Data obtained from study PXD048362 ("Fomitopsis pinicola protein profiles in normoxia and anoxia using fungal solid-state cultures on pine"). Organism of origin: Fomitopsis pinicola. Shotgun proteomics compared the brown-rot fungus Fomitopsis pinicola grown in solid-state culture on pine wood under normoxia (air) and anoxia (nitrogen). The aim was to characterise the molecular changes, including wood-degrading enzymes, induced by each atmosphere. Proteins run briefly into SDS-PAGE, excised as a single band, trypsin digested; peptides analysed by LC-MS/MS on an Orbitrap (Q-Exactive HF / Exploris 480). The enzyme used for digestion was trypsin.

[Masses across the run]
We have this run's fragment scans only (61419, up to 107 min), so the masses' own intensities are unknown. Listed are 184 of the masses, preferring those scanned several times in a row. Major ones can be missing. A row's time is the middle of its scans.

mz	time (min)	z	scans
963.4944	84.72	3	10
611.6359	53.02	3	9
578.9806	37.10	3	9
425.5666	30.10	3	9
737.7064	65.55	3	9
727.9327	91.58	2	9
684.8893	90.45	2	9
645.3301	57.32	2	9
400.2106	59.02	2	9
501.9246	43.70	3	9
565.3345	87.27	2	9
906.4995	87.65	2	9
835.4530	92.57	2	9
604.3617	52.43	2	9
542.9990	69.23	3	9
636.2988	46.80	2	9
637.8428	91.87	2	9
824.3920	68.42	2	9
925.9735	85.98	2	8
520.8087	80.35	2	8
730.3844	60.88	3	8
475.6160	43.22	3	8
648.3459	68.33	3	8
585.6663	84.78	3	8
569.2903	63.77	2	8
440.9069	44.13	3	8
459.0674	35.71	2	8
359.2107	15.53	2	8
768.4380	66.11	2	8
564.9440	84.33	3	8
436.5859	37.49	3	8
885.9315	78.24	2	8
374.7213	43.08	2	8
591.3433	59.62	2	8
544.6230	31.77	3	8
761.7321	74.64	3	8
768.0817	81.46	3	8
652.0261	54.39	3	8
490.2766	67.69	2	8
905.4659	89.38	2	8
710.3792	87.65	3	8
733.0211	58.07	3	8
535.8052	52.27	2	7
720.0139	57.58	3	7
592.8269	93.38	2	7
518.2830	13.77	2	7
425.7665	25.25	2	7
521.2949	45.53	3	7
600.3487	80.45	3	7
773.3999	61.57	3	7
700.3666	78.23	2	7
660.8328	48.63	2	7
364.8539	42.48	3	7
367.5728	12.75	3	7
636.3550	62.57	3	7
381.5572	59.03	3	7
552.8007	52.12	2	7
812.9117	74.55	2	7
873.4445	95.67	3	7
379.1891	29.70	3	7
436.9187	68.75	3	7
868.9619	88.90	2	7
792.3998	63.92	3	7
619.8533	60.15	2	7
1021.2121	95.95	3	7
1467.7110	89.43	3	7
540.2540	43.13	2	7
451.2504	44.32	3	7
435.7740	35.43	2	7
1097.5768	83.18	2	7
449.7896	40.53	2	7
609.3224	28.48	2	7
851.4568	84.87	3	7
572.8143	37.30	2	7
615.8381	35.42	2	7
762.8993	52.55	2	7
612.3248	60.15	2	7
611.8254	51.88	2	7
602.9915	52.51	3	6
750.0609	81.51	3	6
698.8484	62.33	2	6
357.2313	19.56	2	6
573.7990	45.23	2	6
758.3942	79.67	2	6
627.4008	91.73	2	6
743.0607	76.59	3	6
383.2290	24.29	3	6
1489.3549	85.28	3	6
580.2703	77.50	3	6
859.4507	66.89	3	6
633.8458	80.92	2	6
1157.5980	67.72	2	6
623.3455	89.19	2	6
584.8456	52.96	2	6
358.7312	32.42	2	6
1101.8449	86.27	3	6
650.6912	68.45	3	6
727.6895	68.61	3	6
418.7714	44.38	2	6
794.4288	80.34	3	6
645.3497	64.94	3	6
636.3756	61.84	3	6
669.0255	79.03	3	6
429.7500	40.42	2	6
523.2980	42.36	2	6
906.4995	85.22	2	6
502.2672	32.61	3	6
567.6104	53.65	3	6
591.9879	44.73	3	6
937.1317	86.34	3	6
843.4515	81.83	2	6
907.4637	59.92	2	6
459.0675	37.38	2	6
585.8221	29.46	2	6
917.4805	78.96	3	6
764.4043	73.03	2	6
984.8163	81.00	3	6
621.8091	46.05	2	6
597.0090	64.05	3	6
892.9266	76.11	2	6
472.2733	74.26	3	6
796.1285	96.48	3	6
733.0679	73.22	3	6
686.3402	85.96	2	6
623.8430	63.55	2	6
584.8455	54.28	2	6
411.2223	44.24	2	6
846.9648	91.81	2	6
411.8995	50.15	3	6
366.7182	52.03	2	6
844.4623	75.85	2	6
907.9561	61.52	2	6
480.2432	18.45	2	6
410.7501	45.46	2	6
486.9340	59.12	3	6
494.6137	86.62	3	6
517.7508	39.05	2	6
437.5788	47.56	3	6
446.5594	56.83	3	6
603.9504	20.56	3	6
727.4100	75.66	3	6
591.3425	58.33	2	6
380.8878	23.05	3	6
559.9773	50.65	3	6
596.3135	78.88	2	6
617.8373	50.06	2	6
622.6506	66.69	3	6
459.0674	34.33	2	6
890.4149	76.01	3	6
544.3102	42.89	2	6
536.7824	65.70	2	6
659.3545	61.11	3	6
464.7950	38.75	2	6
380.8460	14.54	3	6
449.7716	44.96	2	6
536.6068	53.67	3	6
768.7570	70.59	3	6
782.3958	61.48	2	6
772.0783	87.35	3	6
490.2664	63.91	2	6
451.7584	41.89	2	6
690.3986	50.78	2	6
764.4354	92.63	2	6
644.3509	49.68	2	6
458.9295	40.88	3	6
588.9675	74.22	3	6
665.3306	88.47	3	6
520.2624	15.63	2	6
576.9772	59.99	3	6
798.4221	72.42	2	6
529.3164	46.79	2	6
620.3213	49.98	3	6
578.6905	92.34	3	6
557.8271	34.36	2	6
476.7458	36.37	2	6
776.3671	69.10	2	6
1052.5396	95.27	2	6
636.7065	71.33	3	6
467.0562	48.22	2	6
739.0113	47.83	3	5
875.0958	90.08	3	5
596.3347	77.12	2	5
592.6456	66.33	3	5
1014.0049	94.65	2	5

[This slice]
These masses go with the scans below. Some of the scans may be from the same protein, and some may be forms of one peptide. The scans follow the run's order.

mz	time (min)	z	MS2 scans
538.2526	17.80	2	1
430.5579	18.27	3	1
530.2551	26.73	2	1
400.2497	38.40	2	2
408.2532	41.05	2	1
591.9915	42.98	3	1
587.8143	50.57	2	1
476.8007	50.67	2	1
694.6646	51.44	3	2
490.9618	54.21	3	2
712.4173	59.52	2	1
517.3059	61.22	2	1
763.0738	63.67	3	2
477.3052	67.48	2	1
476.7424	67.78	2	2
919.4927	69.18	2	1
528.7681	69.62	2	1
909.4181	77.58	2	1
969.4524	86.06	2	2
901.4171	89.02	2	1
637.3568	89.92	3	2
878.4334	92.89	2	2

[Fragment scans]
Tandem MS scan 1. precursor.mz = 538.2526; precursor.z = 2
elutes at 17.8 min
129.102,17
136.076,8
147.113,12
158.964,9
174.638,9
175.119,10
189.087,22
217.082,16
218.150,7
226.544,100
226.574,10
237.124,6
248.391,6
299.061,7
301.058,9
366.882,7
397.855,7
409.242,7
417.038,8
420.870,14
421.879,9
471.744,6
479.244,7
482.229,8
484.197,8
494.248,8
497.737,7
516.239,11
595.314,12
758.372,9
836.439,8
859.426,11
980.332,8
Top candidate: SETYIM(ox)STK
How sure: 99%
Also possible: -
Identified fragments: 189.087 [a2]; 129.102 [y1-18]; 217.082 [b2]; 147.113 [y1]; 595.314 [y5]; 859.426 [y7]; 758.372 [y6]; 482.229 [y4]; 136.076 [immonium Y]

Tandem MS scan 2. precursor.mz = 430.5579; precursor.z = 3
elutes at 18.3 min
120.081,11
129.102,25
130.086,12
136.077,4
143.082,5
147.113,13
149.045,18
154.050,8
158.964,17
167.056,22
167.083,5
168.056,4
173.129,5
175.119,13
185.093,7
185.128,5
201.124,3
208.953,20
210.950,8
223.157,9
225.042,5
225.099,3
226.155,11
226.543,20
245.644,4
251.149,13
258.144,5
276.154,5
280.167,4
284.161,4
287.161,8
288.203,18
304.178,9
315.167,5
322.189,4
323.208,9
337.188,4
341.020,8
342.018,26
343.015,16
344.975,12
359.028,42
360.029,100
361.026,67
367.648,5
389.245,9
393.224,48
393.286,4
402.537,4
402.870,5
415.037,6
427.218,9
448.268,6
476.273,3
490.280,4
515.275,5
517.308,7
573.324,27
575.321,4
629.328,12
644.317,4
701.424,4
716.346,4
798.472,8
Top candidate: FRPNEEQTIR
How sure: 90%
Also possible: -
Identified fragments: 288.203 [y2]; 175.119 [y1]; 629.328 [y5-17]; 120.081 [immonium F]; 304.178 [b2]; 517.308 [y4]; 315.167 [y5-17(2+)]; 258.144 [b4(2+)]; 515.275 [b4]; 644.317 [b5]
Probable co-eluting peptide: HLAAPPKPSIEK (3+), giving 147.113 [y1]; 251.149 [b2]; 276.154 [y2]; 322.189 [b3]; 393.224 [b4]; 476.273 [y4]; 490.280 [b5]; 573.324 [y5]; 701.424 [y6]; 798.472 [y7]

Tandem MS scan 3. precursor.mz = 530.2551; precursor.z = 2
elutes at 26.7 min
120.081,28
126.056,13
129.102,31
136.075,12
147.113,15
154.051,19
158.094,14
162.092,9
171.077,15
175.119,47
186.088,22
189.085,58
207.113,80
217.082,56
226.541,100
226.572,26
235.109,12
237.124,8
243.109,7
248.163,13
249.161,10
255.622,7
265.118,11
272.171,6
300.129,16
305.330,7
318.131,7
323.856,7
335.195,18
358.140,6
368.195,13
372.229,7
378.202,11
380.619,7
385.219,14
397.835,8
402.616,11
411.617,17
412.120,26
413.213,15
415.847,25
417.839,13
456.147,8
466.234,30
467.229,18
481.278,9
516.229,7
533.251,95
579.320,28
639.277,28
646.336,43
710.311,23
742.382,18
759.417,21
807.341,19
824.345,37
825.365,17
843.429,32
Against scan 1, this peptide measures about 16.00 Da lighter. Recurring here: that scan's b2 and y1. Shifted by that mass: that scan's y4 to 466.234, y5 to 579.320, y6 to 742.382, y7 to 843.429.
Top candidate: SETYIMSTK
How sure: 99%
Also possible: -
Identified fragments: 189.085 [a2]; 217.082 [b2]; 843.429 [y7]; 129.102 [y1-18]; 466.234 [y4]; 579.320 [y5]; 335.195 [y3]; 742.382 [y6]; 413.213 [y7-18(2+)]; 147.113 [y1]; 248.163 [y2]; 136.075 [immonium Y]; 378.202 [int. TYI]; 318.131 [b3]
Probable co-eluting peptide: GGGQIIPTC(cam)R (2+), giving 175.119 [y1]; 300.129 [b4]; 533.251 [y4]; 646.336 [y5]; 759.417 [y6]

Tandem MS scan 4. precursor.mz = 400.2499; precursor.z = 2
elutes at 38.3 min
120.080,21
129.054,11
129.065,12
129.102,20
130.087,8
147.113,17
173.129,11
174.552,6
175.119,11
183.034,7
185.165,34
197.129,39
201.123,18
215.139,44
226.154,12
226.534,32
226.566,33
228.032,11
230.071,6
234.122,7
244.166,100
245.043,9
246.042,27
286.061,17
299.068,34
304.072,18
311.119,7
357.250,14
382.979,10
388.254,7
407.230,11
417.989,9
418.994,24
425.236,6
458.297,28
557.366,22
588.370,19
Top candidate: EIVTLPK
How sure: 90%
Also possible: -
Identified fragments: 244.166 [y2]; 215.139 [a2]; 458.297 [y4]; 557.366 [y5]; 129.102 [y1-18]; 147.113 [y1]; 357.250 [y3]; 226.154 [y2-18]; 130.087 [y1-17]; 425.236 [b4-18]

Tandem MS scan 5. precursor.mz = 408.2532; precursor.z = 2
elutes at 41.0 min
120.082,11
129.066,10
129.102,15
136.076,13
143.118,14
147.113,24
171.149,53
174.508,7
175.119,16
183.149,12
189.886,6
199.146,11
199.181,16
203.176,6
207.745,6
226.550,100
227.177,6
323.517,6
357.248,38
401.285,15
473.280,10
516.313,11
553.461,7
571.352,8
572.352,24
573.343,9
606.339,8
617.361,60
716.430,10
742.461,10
Top candidate: VVTDILR
How sure: 90%
Also possible: -
Identified fragments: 617.361 [y5]; 171.149 [a2]; 175.119 [y1]; 401.285 [y3]; 516.313 [y4]; 199.146 [b2]; 716.430 [y6]

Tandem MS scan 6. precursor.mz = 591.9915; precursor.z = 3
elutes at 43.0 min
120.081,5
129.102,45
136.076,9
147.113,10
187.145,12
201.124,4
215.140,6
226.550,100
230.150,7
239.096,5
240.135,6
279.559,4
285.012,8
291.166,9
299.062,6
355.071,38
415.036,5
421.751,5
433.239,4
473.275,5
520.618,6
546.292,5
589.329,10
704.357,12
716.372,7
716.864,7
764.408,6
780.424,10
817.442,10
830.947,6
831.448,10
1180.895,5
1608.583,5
Top candidate: LTKEDIEKLDGVAASGK
How sure: 99%
Also possible: -
Identified fragments: 129.102 [y1-18]; 704.357 [y8]; 187.145 [a2]; 780.424 [y15(2+)]; 817.442 [y9]; 147.113 [y1]; 831.448 [y16(2+) iso1]; 589.329 [y7]; 291.166 [y3]; 716.372 [y14(2+)]; 215.140 [b2]; 520.618 [y15(3+)]; 830.947 [y16(2+)]; 473.275 [y10(2+)]; 433.239 [y5]

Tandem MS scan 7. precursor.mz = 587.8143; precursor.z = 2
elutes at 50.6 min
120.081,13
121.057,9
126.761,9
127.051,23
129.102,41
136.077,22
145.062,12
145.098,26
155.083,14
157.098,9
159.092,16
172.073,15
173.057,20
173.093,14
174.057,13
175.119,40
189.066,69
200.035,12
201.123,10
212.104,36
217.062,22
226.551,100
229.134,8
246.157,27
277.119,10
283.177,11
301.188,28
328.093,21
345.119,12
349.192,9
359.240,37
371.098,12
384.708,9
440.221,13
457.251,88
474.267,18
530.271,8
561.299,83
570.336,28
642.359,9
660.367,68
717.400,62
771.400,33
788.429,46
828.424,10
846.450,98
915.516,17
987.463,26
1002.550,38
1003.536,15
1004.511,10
Top candidate: ATGVEFLPNAR
How sure: 99%
Also possible: -
Identified fragments: 846.450 [y7]; 457.251 [y4]; 717.400 [y6]; 175.119 [y1]; 1002.550 [y9]; 212.104 [b3-18]; 570.336 [y5]; 246.157 [y2]; 145.098 [a2]; 173.093 [b2]; 155.083 [b2-18]; 440.221 [b5-18]; 120.081 [immonium F]; 828.424 [y7-18]; 229.134 [y2-17]

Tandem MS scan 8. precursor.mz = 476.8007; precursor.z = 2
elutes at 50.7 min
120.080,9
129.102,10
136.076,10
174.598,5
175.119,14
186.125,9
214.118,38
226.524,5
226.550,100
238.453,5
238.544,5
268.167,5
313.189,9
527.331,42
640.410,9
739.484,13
Top candidate: VNVLPVVGR
How sure: 99%
Also possible: -
Identified fragments: 527.331 [y5]; 214.118 [b2]; 175.119 [y1]; 739.484 [y7]; 313.189 [b3]; 640.410 [y6]; 186.125 [a2]

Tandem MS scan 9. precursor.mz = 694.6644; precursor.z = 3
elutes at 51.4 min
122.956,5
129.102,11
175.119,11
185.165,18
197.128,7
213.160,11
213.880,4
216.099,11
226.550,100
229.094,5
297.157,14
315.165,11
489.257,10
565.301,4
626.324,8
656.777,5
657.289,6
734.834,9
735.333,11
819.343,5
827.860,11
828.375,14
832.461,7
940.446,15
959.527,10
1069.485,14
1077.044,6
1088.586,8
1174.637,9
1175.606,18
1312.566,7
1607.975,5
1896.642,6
Top candidate: VSQIWGVNEEGEQHGAWR
How sure: 99%
Also possible: -
Identified fragments: 940.446 [y8]; 1069.485 [y9]; 297.157 [b3-18]; 735.333 [y13(2+) iso1]; 827.860 [y14(2+)]; 315.165 [b3]; 175.119 [y1]; 489.257 [y4]; 734.834 [y13(2+)]; 626.324 [y5]; 1312.566 [y11]; 819.343 [y14-17(2+)]; 656.777 [y11(2+)]

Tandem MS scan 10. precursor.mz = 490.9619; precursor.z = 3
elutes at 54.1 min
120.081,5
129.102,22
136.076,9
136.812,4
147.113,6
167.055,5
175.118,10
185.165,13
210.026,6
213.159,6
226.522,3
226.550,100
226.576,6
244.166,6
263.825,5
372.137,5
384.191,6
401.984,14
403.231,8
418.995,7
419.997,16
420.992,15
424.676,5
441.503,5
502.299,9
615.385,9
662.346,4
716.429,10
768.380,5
Top candidate: LKM(ox)LGVPTLVVER
How sure: 90%
Also possible: -
Identified fragments: 175.118 [y1]; 716.429 [y6]; 615.385 [y5]; 502.299 [b4]; 403.231 [y3]

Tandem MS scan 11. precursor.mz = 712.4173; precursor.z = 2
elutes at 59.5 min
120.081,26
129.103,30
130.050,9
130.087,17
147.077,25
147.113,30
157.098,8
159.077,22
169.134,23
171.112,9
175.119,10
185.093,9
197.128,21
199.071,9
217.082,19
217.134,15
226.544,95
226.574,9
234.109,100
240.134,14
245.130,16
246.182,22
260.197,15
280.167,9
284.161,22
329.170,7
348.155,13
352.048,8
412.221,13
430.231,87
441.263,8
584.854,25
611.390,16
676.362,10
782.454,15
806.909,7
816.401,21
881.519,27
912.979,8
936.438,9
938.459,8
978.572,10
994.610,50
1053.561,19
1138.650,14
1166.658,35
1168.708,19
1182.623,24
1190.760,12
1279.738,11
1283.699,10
Top candidate: no confident match

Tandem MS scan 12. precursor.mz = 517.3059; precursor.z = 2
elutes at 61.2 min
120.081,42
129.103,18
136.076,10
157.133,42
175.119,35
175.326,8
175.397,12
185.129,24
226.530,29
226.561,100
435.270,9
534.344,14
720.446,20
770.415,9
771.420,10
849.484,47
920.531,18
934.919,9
Top candidate: LAESVVFLR
How sure: 99%
Also possible: -
Identified fragments: 849.484 [y7]; 157.133 [a2]; 120.081 [immonium F]; 175.119 [y1]; 185.129 [b2]; 720.446 [y6]; 920.531 [y8]; 534.344 [y4]; 435.270 [y3]

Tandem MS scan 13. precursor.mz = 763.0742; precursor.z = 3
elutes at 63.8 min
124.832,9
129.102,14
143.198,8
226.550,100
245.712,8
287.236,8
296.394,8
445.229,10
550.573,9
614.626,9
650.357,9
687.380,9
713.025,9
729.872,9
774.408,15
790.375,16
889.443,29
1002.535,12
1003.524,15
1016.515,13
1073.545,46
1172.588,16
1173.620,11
Top candidate: SFSKGDPAVLIVGGGQSGLEAAAR
How sure: 90%
Also possible: -
Identified fragments: 1073.545 [y12]; 889.443 [b9]; 1172.588 [y13]; 790.375 [b8]; 774.408 [y8]; 1016.515 [y11]; 1002.535 [b10]; 445.229 [b9(2+)]; 687.380 [y7]

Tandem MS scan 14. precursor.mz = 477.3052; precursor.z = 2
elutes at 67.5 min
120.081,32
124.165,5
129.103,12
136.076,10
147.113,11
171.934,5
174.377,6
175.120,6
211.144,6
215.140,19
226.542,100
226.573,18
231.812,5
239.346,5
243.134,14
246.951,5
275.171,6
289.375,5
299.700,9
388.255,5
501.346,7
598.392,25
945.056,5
Top candidate: ELIPLLQK
How sure: 99%
Also possible: -
Identified fragments: 598.392 [y5]; 215.140 [a2]; 243.134 [b2]; 129.103 [y1-18]; 147.113 [y1]; 299.700 [y5(2+)]; 275.171 [y2]; 388.255 [y3]

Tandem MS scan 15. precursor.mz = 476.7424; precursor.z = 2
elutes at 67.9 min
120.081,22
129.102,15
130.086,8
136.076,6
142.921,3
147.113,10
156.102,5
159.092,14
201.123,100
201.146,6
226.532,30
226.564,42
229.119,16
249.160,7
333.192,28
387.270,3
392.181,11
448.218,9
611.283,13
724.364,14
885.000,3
Top candidate: DILYDWK
How sure: 99%
Also possible: -
Identified fragments: 201.123 [a2]; 333.192 [y2]; 229.119 [b2]; 129.102 [y1-18]; 724.364 [y5]; 159.092 [immonium W]; 611.283 [y4]; 392.181 [int. LYD]; 147.113 [y1]; 448.218 [y3]; 130.086 [y1-17]; 136.076 [immonium Y]

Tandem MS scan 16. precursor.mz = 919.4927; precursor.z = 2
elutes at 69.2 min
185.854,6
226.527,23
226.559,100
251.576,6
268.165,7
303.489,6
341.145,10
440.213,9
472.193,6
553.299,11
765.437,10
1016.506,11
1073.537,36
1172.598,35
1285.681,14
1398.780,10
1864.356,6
Relative to scan 13, the neutral mass is about 449.23 Da lighter. Recurring here: that scan's y11, y12 and y13. Shifted by that mass: that scan's b8 to 341.145 (b4 here), b9 to 440.213 (b5 here), b10 to 553.299 (b6 here).
Top candidate: GDPAVLIVGGGQSGLEAAAR
How sure: 90%
Also possible: -
Identified fragments: 1073.537 [y12]; 1172.598 [y13]; 1285.681 [y14]; 1016.506 [y11]; 553.299 [b6]; 341.145 [b4]; 1398.780 [y15]; 765.437 [b8]; 440.213 [b5]; 268.165 [int. PAV]

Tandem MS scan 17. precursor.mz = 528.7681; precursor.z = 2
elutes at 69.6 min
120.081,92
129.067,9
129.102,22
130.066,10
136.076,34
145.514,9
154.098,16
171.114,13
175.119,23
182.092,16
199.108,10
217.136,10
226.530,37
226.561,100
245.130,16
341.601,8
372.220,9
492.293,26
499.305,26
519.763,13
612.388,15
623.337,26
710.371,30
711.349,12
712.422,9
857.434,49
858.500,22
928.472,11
Top candidate: QAFSMGLFR
How sure: 99%
Also possible: -
Identified fragments: 120.081 [immonium F]; 857.434 [y7]; 710.371 [y6]; 492.293 [y4]; 623.337 [y5]; 175.119 [y1]; 182.092 [b2-18]; 171.114 [int. GL]; 519.763 [prec-18(2+)]; 928.472 [y8]

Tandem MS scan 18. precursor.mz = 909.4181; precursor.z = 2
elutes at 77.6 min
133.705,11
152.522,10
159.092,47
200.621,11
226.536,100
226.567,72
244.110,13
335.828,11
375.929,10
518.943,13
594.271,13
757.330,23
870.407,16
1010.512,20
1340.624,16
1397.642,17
Top candidate: LGWGSDGAGFLYNAM(ox)SR
How sure: 60%
Also possible: another sequence or form, probability 40%
Identified fragments: 159.092 [immonium W]; 757.330 [y6]; 1010.512 [y9-64]; 1397.642 [y14-64]; 1340.624 [y13-64]; 870.407 [y7]; 594.271 [y5]

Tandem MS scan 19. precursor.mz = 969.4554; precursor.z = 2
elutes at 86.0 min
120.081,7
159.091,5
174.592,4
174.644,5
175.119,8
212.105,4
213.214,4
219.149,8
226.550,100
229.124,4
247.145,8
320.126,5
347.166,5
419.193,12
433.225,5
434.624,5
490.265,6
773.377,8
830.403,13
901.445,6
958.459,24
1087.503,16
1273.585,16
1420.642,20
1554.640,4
Top candidate: VFGDVFWEGAGPTEVGDR
How sure: 99%
Also possible: -
Identified fragments: 958.459 [y10]; 1420.642 [y13]; 1273.585 [y12]; 1087.503 [y11]; 830.403 [y8]; 419.193 [b4]; 219.149 [a2]; 773.377 [y7]; 247.145 [b2]; 175.119 [y1]; 120.081 [immonium F]; 901.445 [y9]; 347.166 [y3]; 320.126 [int. FGD]; 433.225 [int. VFW]; 159.091 [immonium W]

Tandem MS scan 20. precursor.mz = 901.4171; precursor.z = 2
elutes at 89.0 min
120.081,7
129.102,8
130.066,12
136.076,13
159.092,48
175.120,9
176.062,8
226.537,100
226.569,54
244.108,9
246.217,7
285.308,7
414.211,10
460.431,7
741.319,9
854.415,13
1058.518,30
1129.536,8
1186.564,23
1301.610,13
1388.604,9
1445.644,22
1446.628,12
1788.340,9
Top candidate: LGWGSDGAGFLYNAMSR
How sure: 99%
Also possible: -
Identified fragments: 159.092 [immonium W]; 1058.518 [y9]; 1186.564 [y11]; 1445.644 [y14]; 136.076 [immonium Y]; 854.415 [y7]; 1301.610 [y12]; 414.211 [b4]; 175.120 [y1]; 244.108 [int. GW]; 1388.604 [y13]; 1129.536 [y10]; 120.081 [immonium F]

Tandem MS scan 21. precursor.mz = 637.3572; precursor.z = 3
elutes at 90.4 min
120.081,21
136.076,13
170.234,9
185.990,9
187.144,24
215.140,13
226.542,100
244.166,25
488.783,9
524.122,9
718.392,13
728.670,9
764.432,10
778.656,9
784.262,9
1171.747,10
Top candidate: TLVVDHVIMALGFGGGVPK
How sure: 60%
Also possible: another sequence or form, probability 40%
Identified fragments: 244.166 [y2]; 187.144 [a2]; 120.081 [immonium F]; 718.392 [y8]; 215.140 [b2]; 764.432 [b7]

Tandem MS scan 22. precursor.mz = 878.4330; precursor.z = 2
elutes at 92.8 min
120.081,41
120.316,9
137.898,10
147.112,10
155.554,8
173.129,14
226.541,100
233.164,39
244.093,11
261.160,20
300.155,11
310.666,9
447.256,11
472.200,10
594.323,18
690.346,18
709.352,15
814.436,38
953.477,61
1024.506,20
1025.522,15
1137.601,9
Top candidate: FLDDQLAPFDFSNVK
How sure: 99%
Also possible: -
Identified fragments: 953.477 [y8]; 120.081 [immonium F]; 233.164 [a2]; 261.160 [b2]; 1024.506 [y9]; 594.323 [y5]; 709.352 [y6]; 244.093 [int. DQ]; 447.256 [y4]; 147.112 [y1]; 472.200 [int. LDDQ]; 1137.601 [y10]

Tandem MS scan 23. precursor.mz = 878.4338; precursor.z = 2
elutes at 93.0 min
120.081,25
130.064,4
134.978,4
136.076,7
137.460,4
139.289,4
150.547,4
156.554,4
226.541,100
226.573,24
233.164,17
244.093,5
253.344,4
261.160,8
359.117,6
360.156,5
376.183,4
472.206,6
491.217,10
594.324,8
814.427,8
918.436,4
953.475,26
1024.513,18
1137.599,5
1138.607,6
Same precursor as scan 22 and at about the same time. Recurring here: scan 22's b2, y5, y8, y9 and y10.
Top candidate: FLDDQLAPFDFSNVK
How sure: 99%
Also possible: -
Identified fragments: 953.475 [y8]; 120.081 [immonium F]; 1024.513 [y9]; 233.164 [a2]; 491.217 [b4]; 261.160 [b2]; 594.324 [y5]; 1138.607 [y10 iso1]; 472.206 [int. LDDQ]; 360.156 [int. PFD]; 1137.599 [y10]; 376.183 [b3]

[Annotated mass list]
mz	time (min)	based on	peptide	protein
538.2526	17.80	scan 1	SETYIM(ox)STK	FAD/NAD-binding domain-containing protein (S8DSZ9)
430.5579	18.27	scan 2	FRPNEEQTIR	Glucose-methanol-choline oxidoreductase N-terminal domain-containing protein (S8E633)
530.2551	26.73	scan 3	SETYIMSTK	FAD/NAD-binding domain-containing protein (S8DSZ9)
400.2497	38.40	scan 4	EIVTLPK	NADP-dependent oxidoreductase domain-containing protein (S8FVE3)
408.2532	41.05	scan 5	VVTDILR	Zn(2)-C6 fungal-type domain-containing protein (S8FW18)
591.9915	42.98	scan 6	LTKEDIEKLDGVAASGK	NADP-dependent oxidoreductase domain-containing protein (S8FVE3)
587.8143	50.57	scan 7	ATGVEFLPNAR	Glucose-methanol-choline oxidoreductase N-terminal domain-containing protein (S8E633)
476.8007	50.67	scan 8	VNVLPVVGR	Zn(2)-C6 fungal-type domain-containing protein (S8FW18)
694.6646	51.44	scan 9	VSQIWGVNEEGEQHGAWR	FAD/NAD-binding domain-containing protein (S8DSZ9)
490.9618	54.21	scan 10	LKM(ox)LGVPTLVVER	FAD/NAD-binding domain-containing protein (S8DSZ9)
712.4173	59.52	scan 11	not assigned	-
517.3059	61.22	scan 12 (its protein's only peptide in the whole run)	LAESVVFLR	Arrestin C-terminal-like domain-containing protein (A0A165SNN2) (rests on one peptide)
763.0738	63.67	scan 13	SFSKGDPAVLIVGGGQSGLEAAAR	FAD/NAD-binding domain-containing protein (S8DSZ9)
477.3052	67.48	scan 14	ELIPLLQK	Glucose-methanol-choline oxidoreductase N-terminal domain-containing protein (S8E633)
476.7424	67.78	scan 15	DILYDWK	NADP-dependent oxidoreductase domain-containing protein (S8FVE3)
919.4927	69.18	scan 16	GDPAVLIVGGGQSGLEAAAR	FAD/NAD-binding domain-containing protein (S8DSZ9)
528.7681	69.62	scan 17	QAFSMGLFR	Glutathione S-transferase C-terminal-like protein (S8EAX0)
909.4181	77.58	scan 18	LGWGSDGAGFLYNAM(ox)SR (uncertain)	FAD/NAD-binding domain-containing protein (S8DSZ9), if the peptide is right
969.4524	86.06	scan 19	VFGDVFWEGAGPTEVGDR	FAD/NAD-binding domain-containing protein (S8DSZ9)
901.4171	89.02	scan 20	LGWGSDGAGFLYNAMSR	FAD/NAD-binding domain-containing protein (S8DSZ9)
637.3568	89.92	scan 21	TLVVDHVIMALGFGGGVPK (uncertain)	FAD/NAD-binding domain-containing protein (S8DSZ9), if the peptide is right
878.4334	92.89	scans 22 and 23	FLDDQLAPFDFSNVK	FAD/NAD-binding domain-containing protein (S8DSZ9)

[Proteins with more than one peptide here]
- Scans 1, 3, 9, 10, 13, 16, 19, 20, 22 and 23: 8 peptides of FAD/NAD-binding domain-containing protein (FOMPIDRAFT_129535, S8DSZ9, Fomitopsis schrenkii). These scans cover residues 96-110, 195-231, 398-406, 412-429, 468-484 and 557-574 of its 616 residues. Scans 18 and 21 may belong here too.
- Scans 2, 7 and 14: 3 peptides of Glucose-methanol-choline oxidoreductase N-terminal domain-containing protein (FOMPIDRAFT_156775, S8E633, Fomitopsis schrenkii). These scans cover residues 126-133 and 241-261 of its 601 residues.
- Scans 4, 6 and 15: 3 peptides of NADP-dependent oxidoreductase domain-containing protein (FOMPIDRAFT_1022984, S8FVE3, Fomitopsis schrenkii). These scans cover residues 130-136, 247-253 and 274-290 of its 313 residues.
- Scans 5 and 8: 2 peptides of Zn(2)-C6 fungal-type domain-containing protein (FOMPIDRAFT_1156034, S8FW18, Fomitopsis schrenkii). These scans cover residues 140-146 and 240-248 of its 848 residues.